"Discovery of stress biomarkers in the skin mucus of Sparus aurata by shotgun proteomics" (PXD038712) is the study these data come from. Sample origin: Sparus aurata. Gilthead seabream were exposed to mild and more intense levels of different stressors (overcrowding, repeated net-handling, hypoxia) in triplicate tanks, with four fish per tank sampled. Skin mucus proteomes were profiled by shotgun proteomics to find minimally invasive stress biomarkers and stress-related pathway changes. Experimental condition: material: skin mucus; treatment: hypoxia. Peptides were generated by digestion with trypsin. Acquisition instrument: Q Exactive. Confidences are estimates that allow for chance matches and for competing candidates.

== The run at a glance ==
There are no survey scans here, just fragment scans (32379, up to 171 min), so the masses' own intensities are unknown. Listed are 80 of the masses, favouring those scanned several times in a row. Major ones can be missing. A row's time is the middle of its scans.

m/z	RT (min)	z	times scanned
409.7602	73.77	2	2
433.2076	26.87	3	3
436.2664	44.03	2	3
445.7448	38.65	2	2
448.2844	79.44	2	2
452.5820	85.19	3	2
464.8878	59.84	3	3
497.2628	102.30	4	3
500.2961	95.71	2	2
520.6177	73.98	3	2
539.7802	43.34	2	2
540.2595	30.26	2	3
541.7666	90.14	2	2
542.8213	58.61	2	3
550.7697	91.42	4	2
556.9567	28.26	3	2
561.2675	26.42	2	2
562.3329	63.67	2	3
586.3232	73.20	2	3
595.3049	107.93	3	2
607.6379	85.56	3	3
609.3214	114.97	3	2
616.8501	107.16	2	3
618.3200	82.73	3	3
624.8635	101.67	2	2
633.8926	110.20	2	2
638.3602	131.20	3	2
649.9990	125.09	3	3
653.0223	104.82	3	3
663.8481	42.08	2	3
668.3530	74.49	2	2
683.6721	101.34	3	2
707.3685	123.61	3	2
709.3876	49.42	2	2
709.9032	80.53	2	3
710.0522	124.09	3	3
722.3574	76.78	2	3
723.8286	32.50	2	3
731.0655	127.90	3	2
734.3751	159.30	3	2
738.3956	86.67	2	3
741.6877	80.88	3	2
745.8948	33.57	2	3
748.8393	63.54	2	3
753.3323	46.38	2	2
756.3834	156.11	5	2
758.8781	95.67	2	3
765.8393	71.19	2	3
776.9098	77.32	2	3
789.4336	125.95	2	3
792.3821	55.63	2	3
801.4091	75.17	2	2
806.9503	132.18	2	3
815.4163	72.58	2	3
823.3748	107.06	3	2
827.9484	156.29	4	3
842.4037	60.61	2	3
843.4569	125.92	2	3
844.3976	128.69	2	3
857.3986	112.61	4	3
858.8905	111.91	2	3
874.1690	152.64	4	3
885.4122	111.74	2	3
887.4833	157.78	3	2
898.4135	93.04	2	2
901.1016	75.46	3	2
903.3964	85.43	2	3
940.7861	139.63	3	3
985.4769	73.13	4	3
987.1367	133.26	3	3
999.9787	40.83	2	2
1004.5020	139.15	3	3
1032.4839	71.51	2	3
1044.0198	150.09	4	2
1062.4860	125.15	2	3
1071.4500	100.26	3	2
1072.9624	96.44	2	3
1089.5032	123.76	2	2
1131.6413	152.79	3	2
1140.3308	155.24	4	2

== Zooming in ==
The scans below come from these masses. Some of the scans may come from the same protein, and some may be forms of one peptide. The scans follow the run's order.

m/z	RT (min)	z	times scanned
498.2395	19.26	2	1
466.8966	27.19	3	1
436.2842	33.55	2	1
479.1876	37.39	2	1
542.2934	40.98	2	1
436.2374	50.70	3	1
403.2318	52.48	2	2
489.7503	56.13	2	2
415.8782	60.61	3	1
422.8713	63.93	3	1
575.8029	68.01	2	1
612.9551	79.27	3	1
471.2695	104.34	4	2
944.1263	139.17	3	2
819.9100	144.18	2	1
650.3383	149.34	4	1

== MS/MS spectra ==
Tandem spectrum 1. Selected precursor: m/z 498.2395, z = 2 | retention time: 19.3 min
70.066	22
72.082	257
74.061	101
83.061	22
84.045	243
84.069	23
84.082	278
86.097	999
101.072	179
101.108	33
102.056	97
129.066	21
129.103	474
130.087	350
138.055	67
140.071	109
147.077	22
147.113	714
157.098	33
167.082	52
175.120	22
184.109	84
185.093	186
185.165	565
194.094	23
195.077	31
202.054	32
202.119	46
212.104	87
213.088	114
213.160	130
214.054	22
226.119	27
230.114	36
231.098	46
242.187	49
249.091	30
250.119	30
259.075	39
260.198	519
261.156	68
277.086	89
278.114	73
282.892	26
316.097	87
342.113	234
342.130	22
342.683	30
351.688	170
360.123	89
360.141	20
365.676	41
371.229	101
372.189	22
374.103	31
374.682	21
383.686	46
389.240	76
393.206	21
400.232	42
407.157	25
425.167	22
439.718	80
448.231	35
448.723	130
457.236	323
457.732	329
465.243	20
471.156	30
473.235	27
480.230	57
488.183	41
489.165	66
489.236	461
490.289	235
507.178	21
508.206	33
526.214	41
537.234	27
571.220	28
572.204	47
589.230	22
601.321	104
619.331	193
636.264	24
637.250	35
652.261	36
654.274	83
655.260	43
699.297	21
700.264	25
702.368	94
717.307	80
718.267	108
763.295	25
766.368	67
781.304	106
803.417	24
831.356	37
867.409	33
Top candidate: QTM[Oxidation]ETELK [high, 99%]
Protein: Desmoplakin b (LOC115591463, A0A671W225)
Fragment matches:
- imm L/I, 86.097
- y1, 147.113
- y2, 260.198
- y1-H2O, 129.103
- precursor-H2O++, 489.236
- y1-NH3, 130.087
- imm K-NH3, 84.082
- imm E-H2O, 84.045
- y4, 490.289
- y5, 619.331
- a1, 101.072
- y6-CH4SO++, 351.688
- b2-NH3, 213.088
- b6-H2O, 718.267
- y5-H2O, 601.321
- imm T, 74.061
- y3-H2O, 371.229
- imm E, 102.056
- y6-CH4SO, 702.368
- int(M[Oxidation]E), 277.086
- b3-NH3, 360.123
- b2-H2O, 212.104
- y3, 389.240
- y6, 766.368
- b4-NH3, 489.165
- y2-H2O, 242.187
- y6++, 383.686
- int(ET), 231.098
- a2, 202.119
- b4-H2O, 488.183
- int(M[Oxidation]E-H2O), 259.075
- b7-H2O, 831.356
- b2, 230.114
- y7, 867.409
- imm K, 101.108
- int(TM[Oxidation]), 249.091
- y7-CH4SO, 803.417
- int(ETE-H2O), 342.130
- b5-H2O, 589.230
- int(M[Oxidation]ETE), 507.178
- y6-H2O++, 374.682
- int(ETE), 360.141

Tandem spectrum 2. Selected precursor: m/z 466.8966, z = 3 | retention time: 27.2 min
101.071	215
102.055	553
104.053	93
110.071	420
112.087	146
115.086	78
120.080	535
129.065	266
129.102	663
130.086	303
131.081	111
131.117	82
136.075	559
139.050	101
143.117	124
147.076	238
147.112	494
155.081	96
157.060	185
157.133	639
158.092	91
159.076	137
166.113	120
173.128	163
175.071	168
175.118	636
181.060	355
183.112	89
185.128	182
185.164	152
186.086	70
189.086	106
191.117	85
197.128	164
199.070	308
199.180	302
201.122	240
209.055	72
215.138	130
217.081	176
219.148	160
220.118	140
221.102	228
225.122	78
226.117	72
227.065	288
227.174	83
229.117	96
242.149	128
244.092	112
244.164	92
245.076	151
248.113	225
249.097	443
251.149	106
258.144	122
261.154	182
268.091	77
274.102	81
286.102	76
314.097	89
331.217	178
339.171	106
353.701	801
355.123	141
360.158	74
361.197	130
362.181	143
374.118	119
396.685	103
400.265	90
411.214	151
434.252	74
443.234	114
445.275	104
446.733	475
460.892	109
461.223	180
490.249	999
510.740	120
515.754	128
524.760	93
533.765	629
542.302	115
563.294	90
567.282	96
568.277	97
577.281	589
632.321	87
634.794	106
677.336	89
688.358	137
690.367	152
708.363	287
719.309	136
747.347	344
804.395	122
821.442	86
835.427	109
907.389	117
Top candidate: QHLLDDNERMK [high, 99%]
Protein: Desmoplakin b (LOC115591463, A0A671W225)
Fragment matches:
- y1-H2O, 129.102
- imm E, 102.055
- y1, 147.112
- b2-NH3, 249.097
- imm H, 110.071
- y1-NH3, 130.086
- b2-H2O, 248.113
- a1, 101.071
- precursor-NH3+++, 461.223
- imm R-NH3, 112.087
- b3-NH3, 362.181
- b3-H2O, 361.197
- y8++, 510.740
- y7, 907.389
- precursor-H2O+++, 460.892
- y5++, 339.171
- y6++, 396.685
- y9++, 567.282
- imm M, 104.053
- y4, 563.294
- y5, 677.336
- y3, 434.252

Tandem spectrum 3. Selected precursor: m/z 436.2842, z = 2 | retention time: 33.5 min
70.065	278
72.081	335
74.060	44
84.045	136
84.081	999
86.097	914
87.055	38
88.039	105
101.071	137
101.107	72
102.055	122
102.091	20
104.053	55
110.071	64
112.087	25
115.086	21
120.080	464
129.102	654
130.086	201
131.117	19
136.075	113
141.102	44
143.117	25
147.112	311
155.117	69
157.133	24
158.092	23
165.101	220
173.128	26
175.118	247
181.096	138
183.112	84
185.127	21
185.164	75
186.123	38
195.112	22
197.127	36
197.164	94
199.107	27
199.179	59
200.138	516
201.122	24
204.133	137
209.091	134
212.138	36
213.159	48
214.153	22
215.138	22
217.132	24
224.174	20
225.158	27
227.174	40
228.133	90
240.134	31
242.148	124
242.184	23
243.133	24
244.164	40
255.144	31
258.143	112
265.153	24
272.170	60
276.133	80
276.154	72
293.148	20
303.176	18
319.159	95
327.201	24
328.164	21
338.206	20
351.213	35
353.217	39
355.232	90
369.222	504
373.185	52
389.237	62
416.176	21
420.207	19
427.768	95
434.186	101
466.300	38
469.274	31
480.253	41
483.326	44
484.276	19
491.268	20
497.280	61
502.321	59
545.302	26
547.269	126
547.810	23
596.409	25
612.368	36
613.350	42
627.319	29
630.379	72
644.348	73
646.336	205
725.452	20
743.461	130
Top candidate: KLQLLEK [medium, 70%]; KIQLLEK [very low, 30%]
Leucine and isoleucine cannot be told apart here.
Protein: Desmoplakin b (LOC115591463, A0A671W225)
Fragment matches (first sequence):
- imm K-NH3, 84.081
- imm L/I, 86.097
- y1-H2O, 129.102
- y1, 147.112
- y1-NH3, 130.086
- imm Q, 101.071
- imm E-H2O, 84.045
- y6, 743.461
- imm E, 102.055
- y2-H2O, 258.143
- precursor-NH3++, 427.768
- int(LQL), 355.232
- y2, 276.154
- y5, 630.379
- a1, 101.107
- y3, 389.237
- y4, 502.321
- b4, 483.326
- y5-NH3, 613.350
- b3-NH3, 353.217
- b4-NH3, 466.300
- y5-H2O, 612.368
- b2-NH3, 225.158
- b5, 596.409
- b2, 242.184
- b6, 725.452
- b2-H2O, 224.174
- int(QLLE), 484.276

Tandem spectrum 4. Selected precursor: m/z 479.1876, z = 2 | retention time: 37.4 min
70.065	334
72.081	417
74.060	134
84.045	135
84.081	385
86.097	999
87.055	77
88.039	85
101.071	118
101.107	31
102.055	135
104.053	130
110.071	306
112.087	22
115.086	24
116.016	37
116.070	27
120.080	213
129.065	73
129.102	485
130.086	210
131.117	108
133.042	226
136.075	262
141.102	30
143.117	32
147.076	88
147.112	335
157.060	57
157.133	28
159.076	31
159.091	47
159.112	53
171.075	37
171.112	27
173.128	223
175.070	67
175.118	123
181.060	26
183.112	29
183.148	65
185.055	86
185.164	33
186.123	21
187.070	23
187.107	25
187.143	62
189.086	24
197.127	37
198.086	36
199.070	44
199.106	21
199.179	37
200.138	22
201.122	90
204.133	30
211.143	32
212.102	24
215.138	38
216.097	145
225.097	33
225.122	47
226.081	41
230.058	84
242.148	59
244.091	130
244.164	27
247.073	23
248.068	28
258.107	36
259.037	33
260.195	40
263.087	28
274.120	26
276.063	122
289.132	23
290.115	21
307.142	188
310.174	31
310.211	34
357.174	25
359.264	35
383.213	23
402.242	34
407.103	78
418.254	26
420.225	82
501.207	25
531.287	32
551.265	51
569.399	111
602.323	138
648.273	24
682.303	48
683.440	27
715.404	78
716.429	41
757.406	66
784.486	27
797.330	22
Top candidate: C[Carbamidomethyl]DMMLC[Carbamidomethyl]K [high, 99%]
Protein: Desmoplakin b (LOC115591463, A0A671W225)
Fragment matches:
- imm L/I, 86.097
- y1-H2O, 129.102
- imm K-NH3, 84.081
- y1, 147.112
- a1, 133.042
- y1-NH3, 130.086
- y2, 307.142
- imm M, 104.053
- b2, 276.063
- imm D, 88.039
- y3, 420.225
- b3, 407.103
- y4, 551.265
- y5, 682.303
- imm K, 101.107
- a2, 248.068
- y2-H2O, 289.132
- y6, 797.330
- y2-NH3, 290.115

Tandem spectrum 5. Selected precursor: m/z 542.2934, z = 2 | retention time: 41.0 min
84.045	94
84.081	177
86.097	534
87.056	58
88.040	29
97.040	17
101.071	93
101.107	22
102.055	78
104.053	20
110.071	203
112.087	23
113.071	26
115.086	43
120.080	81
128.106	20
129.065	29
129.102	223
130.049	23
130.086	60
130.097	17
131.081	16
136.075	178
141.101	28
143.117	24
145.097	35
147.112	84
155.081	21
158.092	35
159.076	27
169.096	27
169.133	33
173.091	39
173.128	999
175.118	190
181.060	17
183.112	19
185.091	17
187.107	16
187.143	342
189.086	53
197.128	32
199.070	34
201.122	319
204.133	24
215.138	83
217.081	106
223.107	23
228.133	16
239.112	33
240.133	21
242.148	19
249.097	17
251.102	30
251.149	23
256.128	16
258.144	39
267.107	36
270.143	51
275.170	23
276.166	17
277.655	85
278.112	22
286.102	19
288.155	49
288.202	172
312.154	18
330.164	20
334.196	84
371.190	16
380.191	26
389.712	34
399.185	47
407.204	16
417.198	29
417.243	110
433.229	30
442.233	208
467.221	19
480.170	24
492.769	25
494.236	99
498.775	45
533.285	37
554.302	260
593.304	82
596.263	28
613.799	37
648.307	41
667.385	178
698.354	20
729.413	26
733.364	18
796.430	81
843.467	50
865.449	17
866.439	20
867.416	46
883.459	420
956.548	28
Top candidate: SLSELHELR [high, 99%]
Protein: Desmoplakin b (LOC115591463, A0A671W225)
Fragment matches:
- a2, 173.128
- imm L/I, 86.097
- y7, 883.459
- b2, 201.122
- y4, 554.302
- y7++, 442.233
- imm H, 110.071
- y1, 175.118
- y5, 667.385
- y2, 288.202
- y3, 417.243
- int(SE), 217.081
- imm E-H2O, 84.045
- y4++, 277.655
- y5++, 334.196
- y6, 796.430
- imm E, 102.055
- int(SE-CO), 189.086
- b3-H2O, 270.143
- b3, 288.155
- b4-H2O, 399.185
- y8++, 498.775
- precursor-H2O++, 533.285
- int(HE), 267.107
- y1-NH3, 158.092
- int(SE-H2O), 199.070
- y6-H2O++, 389.712
- int(HE-CO), 239.112
- y7-H2O++, 433.229
- b4, 417.198
- int(ELH), 380.191
- imm R-NH3, 112.087
- int(LH), 251.149
- y7-NH3, 866.439
- int(LSE), 330.164
- b2-H2O, 183.112
- int(SELH), 467.221
- int(LSE-H2O), 312.154
- int(HE-H2O), 249.097
- y7-H2O, 865.449

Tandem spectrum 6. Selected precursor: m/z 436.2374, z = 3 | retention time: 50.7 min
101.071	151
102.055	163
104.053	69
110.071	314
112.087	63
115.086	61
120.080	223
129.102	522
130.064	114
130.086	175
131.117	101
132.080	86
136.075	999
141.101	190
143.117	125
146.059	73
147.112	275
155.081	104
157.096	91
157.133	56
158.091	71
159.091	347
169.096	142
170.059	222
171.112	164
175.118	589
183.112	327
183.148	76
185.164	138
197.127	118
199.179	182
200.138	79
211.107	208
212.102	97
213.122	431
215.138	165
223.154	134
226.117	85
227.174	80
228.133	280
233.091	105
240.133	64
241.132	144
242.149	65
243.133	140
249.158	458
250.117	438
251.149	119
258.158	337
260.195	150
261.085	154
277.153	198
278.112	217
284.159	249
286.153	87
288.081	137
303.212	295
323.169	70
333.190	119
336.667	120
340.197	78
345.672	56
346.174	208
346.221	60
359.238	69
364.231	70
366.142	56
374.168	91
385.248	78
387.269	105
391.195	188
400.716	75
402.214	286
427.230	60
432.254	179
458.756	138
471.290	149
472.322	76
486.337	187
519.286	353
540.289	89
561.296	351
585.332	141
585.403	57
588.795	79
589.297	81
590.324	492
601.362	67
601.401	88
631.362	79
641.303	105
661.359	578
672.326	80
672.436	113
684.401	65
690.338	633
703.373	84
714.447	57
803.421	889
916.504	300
Top candidate: LNYLLEEEKR [high, 99%]
Protein: Desmoplakin b (LOC115591463, A0A671W225)
Fragment matches:
- imm Y, 136.075
- y6, 803.421
- y5, 690.338
- y1, 175.118
- y4, 561.296
- y7, 916.504
- y2, 303.212
- y6++, 402.214
- b2, 228.133
- b2-NH3, 211.107
- b3, 391.195
- y3, 432.254
- imm E, 102.055
- y7++, 458.756
- y5-H2O++, 336.667
- b3-NH3, 374.168
- y8++, 540.289
- y9-NH3++ 13C, 589.297
- y5-H2O, 672.326
- a2, 200.138
- y9-NH3++, 588.795
- y1-NH3, 158.091
- imm R-NH3, 112.087
- y5++, 345.672

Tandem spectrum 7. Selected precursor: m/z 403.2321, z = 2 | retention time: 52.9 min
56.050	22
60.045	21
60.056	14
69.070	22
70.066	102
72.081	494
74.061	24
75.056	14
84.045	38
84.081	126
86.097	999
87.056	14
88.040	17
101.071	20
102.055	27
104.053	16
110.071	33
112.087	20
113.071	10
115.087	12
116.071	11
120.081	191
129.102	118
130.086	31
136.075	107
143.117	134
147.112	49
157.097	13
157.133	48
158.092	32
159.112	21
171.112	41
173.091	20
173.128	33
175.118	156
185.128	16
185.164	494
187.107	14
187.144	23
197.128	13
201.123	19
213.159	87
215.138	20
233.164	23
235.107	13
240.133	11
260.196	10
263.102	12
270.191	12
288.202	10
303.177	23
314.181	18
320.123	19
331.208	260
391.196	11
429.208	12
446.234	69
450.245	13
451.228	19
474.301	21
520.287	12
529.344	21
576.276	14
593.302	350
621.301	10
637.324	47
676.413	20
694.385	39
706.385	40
Top candidate: VIFDGVR [fairly high, 95%]
Protein: Desmoplakin b (LOC115591463, A0A671W225)
Fragment matches:
- imm L/I, 86.097
- a2, 185.164
- imm V, 72.081
- y5, 593.302
- y3, 331.208
- imm F, 120.081
- y1, 175.118
- int(GV-CO), 129.102
- b2, 213.159
- y4, 446.234
- y6, 706.385
- y1-NH3, 158.092
- imm R-NH3, 112.087
- int(FDG), 320.123
- y3-NH3, 314.181
- imm D, 88.040
- y5-NH3, 576.276
- int(GV), 157.097
- int(FD-CO), 235.107
- y4-NH3, 429.208
- int(FD), 263.102

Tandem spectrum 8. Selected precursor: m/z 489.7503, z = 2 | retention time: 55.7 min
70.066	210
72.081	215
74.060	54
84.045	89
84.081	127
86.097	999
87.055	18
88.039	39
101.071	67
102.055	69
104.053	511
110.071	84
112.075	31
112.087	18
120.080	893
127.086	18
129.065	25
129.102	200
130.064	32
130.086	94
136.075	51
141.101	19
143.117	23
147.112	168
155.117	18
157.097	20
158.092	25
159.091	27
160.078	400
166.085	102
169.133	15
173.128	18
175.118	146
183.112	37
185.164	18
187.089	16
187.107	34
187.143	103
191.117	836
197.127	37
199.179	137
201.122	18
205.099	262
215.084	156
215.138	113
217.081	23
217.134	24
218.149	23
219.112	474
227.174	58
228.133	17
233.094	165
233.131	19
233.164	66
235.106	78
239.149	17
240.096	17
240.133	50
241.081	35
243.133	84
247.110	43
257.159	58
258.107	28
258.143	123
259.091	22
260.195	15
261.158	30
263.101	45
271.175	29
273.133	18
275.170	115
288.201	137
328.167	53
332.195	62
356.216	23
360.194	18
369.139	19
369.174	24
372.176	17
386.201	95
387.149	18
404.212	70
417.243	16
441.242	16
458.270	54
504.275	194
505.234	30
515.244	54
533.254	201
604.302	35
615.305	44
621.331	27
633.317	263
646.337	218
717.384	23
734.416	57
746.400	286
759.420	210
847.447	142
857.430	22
Top candidate: MTLESELR [high, 99%]
Protein: Desmoplakin b (LOC115591463, A0A671W225)
Fragment matches:
- imm L/I, 86.097
- imm M, 104.053
- y6, 746.400
- y5, 633.317
- a2, 205.099
- y4, 504.275
- b2, 233.094
- b2-H2O, 215.084
- y1, 175.118
- y7, 847.447
- y2, 288.201
- imm E-H2O, 84.045
- imm E, 102.055
- imm T, 74.060
- b3-H2O, 328.167
- y5-H2O, 615.305
- y2-NH3, 271.175
- y1-NH3, 158.092
- imm R-NH3, 112.087
- y3, 417.243

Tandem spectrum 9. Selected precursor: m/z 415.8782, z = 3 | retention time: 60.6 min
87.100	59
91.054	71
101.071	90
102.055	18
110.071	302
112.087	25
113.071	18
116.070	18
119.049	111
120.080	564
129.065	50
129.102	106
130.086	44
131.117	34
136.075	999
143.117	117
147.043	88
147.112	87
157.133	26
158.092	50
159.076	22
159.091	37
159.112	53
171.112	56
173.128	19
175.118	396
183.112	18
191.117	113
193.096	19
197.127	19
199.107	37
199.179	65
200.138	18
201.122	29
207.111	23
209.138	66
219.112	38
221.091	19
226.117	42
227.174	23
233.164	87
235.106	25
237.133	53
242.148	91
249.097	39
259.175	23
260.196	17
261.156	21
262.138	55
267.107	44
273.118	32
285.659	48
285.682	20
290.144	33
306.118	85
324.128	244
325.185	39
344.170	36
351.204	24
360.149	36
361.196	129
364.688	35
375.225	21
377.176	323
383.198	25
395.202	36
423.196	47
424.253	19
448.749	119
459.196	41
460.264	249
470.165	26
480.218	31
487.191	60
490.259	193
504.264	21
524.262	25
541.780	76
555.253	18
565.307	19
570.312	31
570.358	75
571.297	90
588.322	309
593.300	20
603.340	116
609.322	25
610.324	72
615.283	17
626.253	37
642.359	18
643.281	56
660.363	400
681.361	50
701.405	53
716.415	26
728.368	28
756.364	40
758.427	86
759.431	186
Top candidate: YGEHVGLLSDR [high, 99%]
Protein: Desmoplakin b (LOC115591463, A0A671W225)
Fragment matches:
- imm Y, 136.075
- y6, 660.363
- y1, 175.118
- y3, 377.176
- imm H, 110.071
- int(GEH), 324.128
- y4, 490.259
- y7, 759.431
- y8++, 448.749
- int(GL-CO), 143.117
- y5, 603.340
- int(GEH-H2O), 306.118
- y10++, 541.780
- int(HV-CO), 209.138
- int(LL-CO), 199.179
- b4, 487.191
- int(GL), 171.112
- b6, 643.281
- int(HV), 237.133
- y1-NH3, 158.092
- int(GEHV), 423.196
- int(EH), 267.107
- a4, 459.196
- b7, 756.364
- int(EH-H2O), 249.097
- y3-NH3, 360.149
- y2, 290.144
- y2-NH3, 273.118
- int(LS), 201.122
- a7, 728.368
- imm R-NH3, 112.087
- int(LL), 227.174
- y9-H2O++, 504.264
- a2, 193.096
- b2, 221.091
- int(LS-CO), 173.128
- imm E, 102.055
- y6-H2O, 642.359
- int(LS-H2O), 183.112
- a6, 615.283
Probable co-eluting peptide: AGLQVWR/2 at m/z 415.24, with b2 129.065, b3 242.148, y2 361.196, y3 460.264, y4 588.322, y5 701.405, y6 758.427

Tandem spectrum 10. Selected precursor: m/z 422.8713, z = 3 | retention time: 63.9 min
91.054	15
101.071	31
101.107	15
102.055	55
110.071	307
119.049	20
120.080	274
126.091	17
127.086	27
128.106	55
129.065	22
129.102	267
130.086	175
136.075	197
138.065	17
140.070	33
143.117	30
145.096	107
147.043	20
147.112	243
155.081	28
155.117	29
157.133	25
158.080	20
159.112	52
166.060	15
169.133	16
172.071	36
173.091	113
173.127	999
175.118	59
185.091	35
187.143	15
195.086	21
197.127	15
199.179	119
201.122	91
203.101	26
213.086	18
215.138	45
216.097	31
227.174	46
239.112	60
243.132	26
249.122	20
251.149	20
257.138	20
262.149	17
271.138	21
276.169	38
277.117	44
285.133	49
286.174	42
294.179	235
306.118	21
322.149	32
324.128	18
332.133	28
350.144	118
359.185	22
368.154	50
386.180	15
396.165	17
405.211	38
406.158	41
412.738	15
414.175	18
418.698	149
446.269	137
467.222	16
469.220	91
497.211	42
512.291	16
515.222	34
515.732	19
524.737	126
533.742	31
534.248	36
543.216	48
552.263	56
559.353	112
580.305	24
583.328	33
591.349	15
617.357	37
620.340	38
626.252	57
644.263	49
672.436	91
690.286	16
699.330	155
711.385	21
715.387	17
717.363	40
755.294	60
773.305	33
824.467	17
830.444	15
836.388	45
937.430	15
Top candidate: SLETHFEEFK [high, 99%]
Protein: Desmoplakin b (LOC115591463, A0A671W225)
Fragment matches:
- a2, 173.127
- imm H, 110.071
- imm F, 120.080
- y1-H2O, 129.102
- y1, 147.112
- y2, 294.179
- y1-NH3, 130.086
- y5, 699.330
- y6++, 418.698
- y8-H2O++, 524.737
- int(ETH-H2O), 350.144
- b2, 201.122
- y7++, 469.220
- int(TH), 239.112
- y4, 552.263
- imm E, 102.055
- int(ETH), 368.154
- int(HF), 285.133
- int(HFEE), 543.216
- y6, 836.388
- int(LE-CO), 215.138
- int(FE), 277.117
- int(FEE), 406.158
- y2-H2O, 276.169
- y3-H2O, 405.211
- y4-H2O, 534.248
- int(ETHF), 515.222
- y8++, 533.742
- int(LE), 243.132
- int(HF-CO), 257.138
- int(FE-CO), 249.122
- int(HFE), 414.175
- int(HFE-H2O), 396.165
- int(THF), 386.180
- y7, 937.430
- imm K, 101.107

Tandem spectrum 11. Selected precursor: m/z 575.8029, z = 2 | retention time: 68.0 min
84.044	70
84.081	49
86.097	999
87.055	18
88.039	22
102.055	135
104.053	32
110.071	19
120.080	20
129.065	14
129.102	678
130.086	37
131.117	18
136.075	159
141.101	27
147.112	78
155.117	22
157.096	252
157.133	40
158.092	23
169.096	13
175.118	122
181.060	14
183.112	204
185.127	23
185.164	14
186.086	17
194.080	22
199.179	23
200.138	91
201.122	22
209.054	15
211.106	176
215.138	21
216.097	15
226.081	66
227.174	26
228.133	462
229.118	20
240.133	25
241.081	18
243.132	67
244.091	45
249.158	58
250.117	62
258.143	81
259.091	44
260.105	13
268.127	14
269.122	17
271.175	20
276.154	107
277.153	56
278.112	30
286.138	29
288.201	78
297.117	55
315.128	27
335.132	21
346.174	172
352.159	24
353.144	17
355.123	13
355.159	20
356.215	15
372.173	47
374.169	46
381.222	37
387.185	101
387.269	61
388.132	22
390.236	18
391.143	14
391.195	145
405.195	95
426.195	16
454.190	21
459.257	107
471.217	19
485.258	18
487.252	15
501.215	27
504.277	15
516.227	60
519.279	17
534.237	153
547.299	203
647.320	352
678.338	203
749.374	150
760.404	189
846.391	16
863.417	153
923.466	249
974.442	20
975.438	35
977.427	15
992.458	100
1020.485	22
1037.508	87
Against scan 6, the neutral mass is about 156.10 Da lighter. Shared peaks include scan 6's b2 and b3. Shifted by that mass: that scan's y2 to 147.112 (y1 here), y3 to 276.154 (y2 here), y4 to 405.195 (y3 here), y5 to 534.237 (y4 here), y6 to 647.320 (y5 here).
Top candidate: LNYLLEEEK [high, 99%]
Protein: Desmoplakin b (LOC115591463, A0A671W225)
Fragment matches:
- imm L/I, 86.097
- y1-H2O, 129.102
- b2, 228.133
- y5, 647.320
- y7, 923.466
- y6, 760.404
- b2-NH3, 211.106
- imm Y, 136.075
- y4, 534.237
- b3, 391.195
- imm E, 102.055
- y2, 276.154
- y3-H2O, 387.185
- y3, 405.195
- a2, 200.138
- y8, 1037.508
- y2-H2O, 258.143
- y1, 147.112
- imm E-H2O, 84.044
- int(LE), 243.132
- int(NY-CO), 250.117
- y4-H2O, 516.227
- int(YL-CO), 249.158
- int(YL), 277.153
- imm K-NH3, 84.081
- int(LEE), 372.173
- b3-NH3, 374.169
- int(EE), 259.091
- y1-NH3, 130.086
- int(NY), 278.112
- int(LEEE), 501.215
- int(LL), 227.174
- int(LL-CO), 199.179
- int(EEE), 388.132
- y8-NH3, 1020.485
- int(LE-CO), 215.138
- int(LLEE), 485.258
- int(YLL), 390.236
- int(EE-H2O), 241.081
- imm N, 87.055
- int(YLLE), 519.279
- int(LLE), 356.215
- b4-NH3, 487.252
- b4, 504.277
Probable co-eluting peptide: GVENAMC[Carbamidomethyl]VLR/2 at m/z 574.78, with b2 157.096, y1 175.118, b3 286.138, y2 288.201, y3 387.269, b5 471.217, y4 547.299, y5 678.338, y6 749.374, y7 863.417, b9 974.442, y8 992.458

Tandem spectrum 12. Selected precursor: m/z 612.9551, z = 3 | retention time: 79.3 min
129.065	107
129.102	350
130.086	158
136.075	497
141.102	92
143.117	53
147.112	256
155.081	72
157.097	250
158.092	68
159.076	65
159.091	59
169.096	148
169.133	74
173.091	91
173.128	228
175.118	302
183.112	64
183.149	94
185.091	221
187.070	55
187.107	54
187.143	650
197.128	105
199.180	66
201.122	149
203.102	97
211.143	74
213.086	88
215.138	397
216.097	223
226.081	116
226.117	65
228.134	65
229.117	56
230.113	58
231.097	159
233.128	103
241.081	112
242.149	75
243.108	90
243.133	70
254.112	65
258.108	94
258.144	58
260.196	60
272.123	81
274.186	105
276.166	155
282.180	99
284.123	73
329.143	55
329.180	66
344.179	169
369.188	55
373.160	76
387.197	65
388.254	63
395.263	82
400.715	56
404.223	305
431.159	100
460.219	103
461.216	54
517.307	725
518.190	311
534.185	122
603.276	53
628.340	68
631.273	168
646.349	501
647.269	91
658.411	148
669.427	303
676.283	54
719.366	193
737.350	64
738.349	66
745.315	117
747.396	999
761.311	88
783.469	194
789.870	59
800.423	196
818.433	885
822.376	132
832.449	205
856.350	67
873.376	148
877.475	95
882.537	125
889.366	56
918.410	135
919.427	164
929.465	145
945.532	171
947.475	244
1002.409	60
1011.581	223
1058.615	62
Top candidate: SPSM[Oxidation]DLNQEATELQTR at M+1 [high, 99%]
Protein: Desmoplakin b (LOC115591463, A0A671W225)
Fragment matches:
- y6, 747.396
- y7, 818.433
- y4, 517.307
- y5, 646.349
- y3, 404.223
- y1, 175.118
- a2, 157.097
- y8, 947.475
- b2, 185.091
- y7-H2O, 800.423
- int(TEL), 344.179
- y2, 276.166
- y8-H2O, 929.465
- b5, 534.185
- b6, 647.269
- b7, 761.311
- b3, 272.123
- y1-NH3, 158.092
- y5-H2O, 628.340
- b3-H2O, 254.112
- y3-NH3, 387.197
- b8, 889.366
- y7-H2O++, 400.715
- int(QEA), 329.143

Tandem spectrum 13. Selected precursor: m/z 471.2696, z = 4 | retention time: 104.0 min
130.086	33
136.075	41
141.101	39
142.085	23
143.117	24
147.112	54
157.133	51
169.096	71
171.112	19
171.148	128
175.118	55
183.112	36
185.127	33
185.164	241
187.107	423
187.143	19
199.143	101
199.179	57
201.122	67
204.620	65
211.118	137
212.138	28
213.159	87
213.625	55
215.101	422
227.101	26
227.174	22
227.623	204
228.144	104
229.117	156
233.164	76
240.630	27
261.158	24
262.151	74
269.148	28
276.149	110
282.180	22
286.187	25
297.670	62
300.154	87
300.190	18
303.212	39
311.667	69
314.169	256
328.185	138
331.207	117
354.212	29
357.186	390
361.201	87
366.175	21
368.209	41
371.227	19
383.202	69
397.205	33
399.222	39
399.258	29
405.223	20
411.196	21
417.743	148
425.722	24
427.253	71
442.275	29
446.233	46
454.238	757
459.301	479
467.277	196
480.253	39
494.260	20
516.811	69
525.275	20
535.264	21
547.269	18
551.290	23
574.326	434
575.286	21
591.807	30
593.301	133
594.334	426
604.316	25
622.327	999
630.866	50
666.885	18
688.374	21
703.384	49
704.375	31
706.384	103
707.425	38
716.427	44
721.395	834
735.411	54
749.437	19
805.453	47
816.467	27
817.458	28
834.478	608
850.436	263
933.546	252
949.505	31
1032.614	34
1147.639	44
Top candidate: AREPPALDVVIFDGVRK [high, 99%]
Protein: Desmoplakin b (LOC115591463, A0A671W225)
Fragment matches:
- b6, 622.327
- y6, 721.395
- b4, 454.238
- y7, 834.478
- y4, 459.301
- y5, 574.326
- a6, 594.334
- int(DV-CO), 187.107
- int(DV), 215.101
- b3, 357.186
- b8, 850.436
- int(DVV), 314.169
- y8, 933.546
- int(VI-CO), 185.164
- b4++, 227.623
- y8++, 467.277
- int(LD), 229.117
- y7++, 417.743
- int(LDV), 328.185
- b2-NH3, 211.118
- int(VV-CO), 171.148
- b5++, 276.149
- b2, 228.144
- int(VV), 199.143
- y6++, 361.201
- int(ALD), 300.154
- int(VI), 213.159
- int(IF-CO), 233.164
- int(LDVV), 427.253
- int(PA), 169.096
- y9++, 516.811
- b6++, 311.667
- int(REP), 383.202
- int(LD-CO), 201.122
- y1, 147.112
- b7, 735.411
- int(AL-CO), 157.133
- y11++, 630.866
- y6-H2O, 703.384
- y10, 1147.639
- b7++, 368.209
- y2, 303.212
- int(PA-CO), 141.101
- int(REPP), 480.253
- int(ALDV), 399.222
- y9, 1032.614
- y1-NH3, 130.086
- int(PALD), 397.205
- int(AL), 185.127
- b9, 949.505
- y6-NH3, 704.375
- y4-NH3, 442.275
- y7-NH3, 817.458
- y7-H2O, 816.467
- int(EP), 227.101
- y2-NH3, 286.187
- b6-H2O, 604.316
- b8++, 425.722
- int(IF), 261.158
- b5, 551.290
- int(PAL), 282.180
- int(PPALD), 494.260

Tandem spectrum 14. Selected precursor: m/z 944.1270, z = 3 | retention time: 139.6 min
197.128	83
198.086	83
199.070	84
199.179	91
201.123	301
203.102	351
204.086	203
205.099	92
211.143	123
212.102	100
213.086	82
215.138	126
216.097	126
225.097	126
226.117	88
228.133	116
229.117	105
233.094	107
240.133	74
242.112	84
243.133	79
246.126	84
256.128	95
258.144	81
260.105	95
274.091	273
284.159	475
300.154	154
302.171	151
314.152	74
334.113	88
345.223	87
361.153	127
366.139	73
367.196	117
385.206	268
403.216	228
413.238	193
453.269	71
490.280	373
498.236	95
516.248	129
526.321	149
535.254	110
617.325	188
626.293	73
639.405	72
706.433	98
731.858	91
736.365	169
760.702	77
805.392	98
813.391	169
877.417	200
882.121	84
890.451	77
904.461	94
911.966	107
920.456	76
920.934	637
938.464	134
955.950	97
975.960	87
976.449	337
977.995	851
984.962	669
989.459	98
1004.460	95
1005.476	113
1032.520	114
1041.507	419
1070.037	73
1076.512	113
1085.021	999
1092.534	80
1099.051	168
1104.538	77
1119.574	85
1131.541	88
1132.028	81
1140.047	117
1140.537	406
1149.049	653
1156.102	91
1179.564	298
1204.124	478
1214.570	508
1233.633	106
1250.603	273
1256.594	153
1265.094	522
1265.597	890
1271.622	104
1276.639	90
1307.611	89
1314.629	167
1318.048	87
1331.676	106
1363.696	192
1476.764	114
Top candidate: TTVTMQSIQSQYNDIVMERDALMR [high, 99%]
Protein: Desmoplakin b (LOC115591463, A0A671W225)
Fragment matches:
- y18++, 1085.021
- y21++ 13C, 1265.597
- y16++, 984.962
- y19++, 1149.049
- y15++, 920.934
- y21++, 1265.094
- y20++, 1214.570
- b3-H2O, 284.159
- y17++, 1041.507
- y19-NH3++, 1140.537
- y4, 490.280
- b2, 203.102
- y16-NH3++, 976.449
- int(TV), 201.123
- b4-H2O, 385.206
- b4, 403.216
- y14++, 877.417
- y10++, 617.325
- y13++, 813.391
- y22++, 1314.629
- int(DAL), 300.154
- b3, 302.171
- b5-H2O, 516.248
- int(TMQ), 361.153
- int(QS), 216.097
- y19-H2O++, 1140.047
- y18-NH3++, 1076.512
- int(TM), 233.094
- y10, 1233.633
- int(DI), 229.117
- int(MQ), 260.105
- y8-NH3, 1004.460
- int(TM-CO), 205.099
- y12++, 731.858
- y16-H2O++, 975.960
- int(QS-H2O), 198.086
- y7, 890.451

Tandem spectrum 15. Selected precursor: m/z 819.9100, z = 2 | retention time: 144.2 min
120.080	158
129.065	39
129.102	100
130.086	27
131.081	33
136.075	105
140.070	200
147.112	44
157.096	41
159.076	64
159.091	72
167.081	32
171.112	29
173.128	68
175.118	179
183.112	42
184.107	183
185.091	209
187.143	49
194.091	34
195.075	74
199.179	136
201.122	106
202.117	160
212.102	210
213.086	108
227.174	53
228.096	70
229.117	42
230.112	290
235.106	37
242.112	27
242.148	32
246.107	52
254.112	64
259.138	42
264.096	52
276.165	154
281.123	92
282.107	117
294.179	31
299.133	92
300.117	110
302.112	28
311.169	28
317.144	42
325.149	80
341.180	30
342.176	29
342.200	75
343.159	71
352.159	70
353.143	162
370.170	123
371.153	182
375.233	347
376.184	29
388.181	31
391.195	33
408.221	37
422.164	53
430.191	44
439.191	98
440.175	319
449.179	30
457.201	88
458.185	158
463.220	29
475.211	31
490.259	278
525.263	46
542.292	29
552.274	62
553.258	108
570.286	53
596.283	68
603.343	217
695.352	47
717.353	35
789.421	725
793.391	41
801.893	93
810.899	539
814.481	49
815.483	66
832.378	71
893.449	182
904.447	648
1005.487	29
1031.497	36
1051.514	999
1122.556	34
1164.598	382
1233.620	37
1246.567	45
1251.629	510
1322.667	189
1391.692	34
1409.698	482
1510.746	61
Top candidate: QTSASLFDWIDVTR [high, 99%]
Protein: Desmoplakin b (LOC115591463, A0A671W225)
Fragment matches:
- y8, 1051.514
- y6, 789.421
- y7, 904.447
- precursor-H2O++, 810.899
- y10, 1251.629
- y12, 1409.698
- y9, 1164.598
- y3, 375.233
- b2, 230.112
- y4, 490.259
- y5, 603.343
- b2-H2O, 212.102
- y11, 1322.667
- b4-NH3, 371.153
- y1, 175.118
- a2, 202.117
- b5-NH3, 458.185
- imm F, 120.080
- y2, 276.165
- b4-H2O, 370.170
- b3-NH3, 300.117
- b2-NH3, 213.086
- int(SL), 201.122
- b3-H2O, 299.133
- b5-H2O, 457.201
- imm W, 159.091
- b8-H2O, 832.378
- int(SAS-H2O), 228.096
- int(SL-CO), 173.128
- int(SA), 159.076
- y13, 1510.746
- b6-H2O, 570.286
- int(SAS), 246.107
- b11-H2O, 1246.567
- int(SL-H2O), 183.112
- y2-NH3, 259.138
- b3, 317.144
- int(ID), 229.117
- y10-H2O, 1233.620
- b7-H2O, 717.353
- y12-H2O, 1391.692
- int(SA-CO), 131.081
- b5, 475.211
- b4, 388.181
- int(FDW), 449.179
- int(SLFD), 463.220
- int(LFD), 376.184
- int(DW), 302.112

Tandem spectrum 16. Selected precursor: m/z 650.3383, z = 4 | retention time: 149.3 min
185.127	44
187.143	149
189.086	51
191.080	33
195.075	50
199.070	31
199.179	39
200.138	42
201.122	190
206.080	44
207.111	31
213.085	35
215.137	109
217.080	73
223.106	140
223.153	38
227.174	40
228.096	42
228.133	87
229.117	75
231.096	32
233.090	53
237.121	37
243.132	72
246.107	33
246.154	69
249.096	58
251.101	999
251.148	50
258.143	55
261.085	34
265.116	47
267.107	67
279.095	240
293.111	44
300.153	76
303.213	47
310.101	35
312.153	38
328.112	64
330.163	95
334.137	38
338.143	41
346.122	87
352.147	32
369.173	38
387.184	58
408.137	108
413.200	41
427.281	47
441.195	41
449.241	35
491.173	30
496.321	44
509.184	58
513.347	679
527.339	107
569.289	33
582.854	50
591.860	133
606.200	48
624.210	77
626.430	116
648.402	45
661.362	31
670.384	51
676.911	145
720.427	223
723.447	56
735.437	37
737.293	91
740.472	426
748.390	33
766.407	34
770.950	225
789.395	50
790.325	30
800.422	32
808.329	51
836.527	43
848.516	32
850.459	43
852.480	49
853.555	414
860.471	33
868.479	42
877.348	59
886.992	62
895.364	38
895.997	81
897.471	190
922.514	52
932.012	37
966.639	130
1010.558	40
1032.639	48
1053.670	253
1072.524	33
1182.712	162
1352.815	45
Top candidate: DYETDLASYTSGLESLLNIPIKR [high, 99%]
Protein: Desmoplakin b (LOC115591463, A0A671W225)
Fragment matches:
- a2, 251.101
- y4, 513.347
- y6, 740.472
- y7, 853.555
- y9, 1053.670
- b2, 279.095
- y14++, 770.950
- y13++, 720.427
- int(SL), 201.122
- y10, 1182.712
- y12++, 676.911
- y10++, 591.860
- y8, 966.639
- y5, 626.430
- int(LE-CO), 215.137
- b3, 408.137
- y9++, 527.339
- int(TDL), 330.163
- b6, 737.293
- int(ETD), 346.122
- int(LN), 228.133
- y16++, 895.997
- b5, 624.210
- int(DLA), 300.153
- int(DL), 229.117
- int(TD), 217.080
- int(LE), 243.132
- int(ETD-H2O), 328.112
- y16-H2O++, 886.992
- b8-H2O, 877.348
- b4, 509.184
- int(DLAS), 387.184
- y6-NH3, 723.447
- int(SGL), 258.143
- y17-H2O++, 922.514
- b7, 808.329
- int(TS), 189.086
- y10-H2O++, 582.854
- y15++, 852.480
- b5-H2O, 606.200
- int(YT), 265.116
- y7++, 427.281
- y2, 303.213
- y11++, 648.402
- y12, 1352.815
- int(YE), 293.111
- y4-NH3, 496.321
- int(LA), 185.127
- y7-NH3, 836.527
- int(TSG-H2O), 228.096
- y3-NH3++, 200.138
- int(LL), 227.174
- int(LL-CO), 199.179
- int(TDL-H2O), 312.153
- b8, 895.364
- int(SYT-H2O), 334.137
- int(YT-CO), 237.121
- int(ET-H2O), 213.085
- b2-H2O, 261.085
- int(TSG), 246.107
- int(ET), 231.096
- int(SYT), 352.147
- int(TD-H2O), 199.070
- b7-H2O, 790.325
- b4-H2O, 491.173

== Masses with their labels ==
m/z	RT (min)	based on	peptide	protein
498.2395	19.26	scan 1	QTM[Oxidation]ETELK	Desmoplakin b (A0A671W225)
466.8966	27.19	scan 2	QHLLDDNERMK	Desmoplakin b (A0A671W225)
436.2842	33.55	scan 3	KLQLLEK (I or L uncertain)	Desmoplakin b (A0A671W225)
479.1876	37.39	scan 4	C[Carbamidomethyl]DMMLC[Carbamidomethyl]K	Desmoplakin b (A0A671W225)
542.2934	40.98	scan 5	SLSELHELR	Desmoplakin b (A0A671W225)
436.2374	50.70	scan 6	LNYLLEEEKR	Desmoplakin b (A0A671W225)
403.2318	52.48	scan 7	VIFDGVR	Desmoplakin b (A0A671W225)
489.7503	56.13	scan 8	MTLESELR	Desmoplakin b (A0A671W225)
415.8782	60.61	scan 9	YGEHVGLLSDR	Desmoplakin b (A0A671W225)
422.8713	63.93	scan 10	SLETHFEEFK	Desmoplakin b (A0A671W225)
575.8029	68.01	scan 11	LNYLLEEEK	Desmoplakin b (A0A671W225)
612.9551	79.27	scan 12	SPSM[Oxidation]DLNQEATELQTR at M+1	Desmoplakin b (A0A671W225)
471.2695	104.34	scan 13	AREPPALDVVIFDGVRK	Desmoplakin b (A0A671W225)
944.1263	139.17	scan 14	TTVTMQSIQSQYNDIVMERDALMR	Desmoplakin b (A0A671W225)
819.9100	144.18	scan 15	QTSASLFDWIDVTR	Desmoplakin b (A0A671W225)
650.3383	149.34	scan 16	DYETDLASYTSGLESLLNIPIKR	Desmoplakin b (A0A671W225)

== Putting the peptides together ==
- Scans 1, 2, 3, 4, 5, 6, 7, 8, 9, 10, 11, 12, 13, 14, 15 and 16: 16 peptides of Desmoplakin b (LOC115591463, A0A671W225). These scans cover residues 608-617, 759-767, 944-961, 988-1001, 1055-1077, 1082-1097, 1209-1218, 1290-1320, 1337-1344, 1347-1357, 1428-1435 and 1437-1453 of its 4676 residues.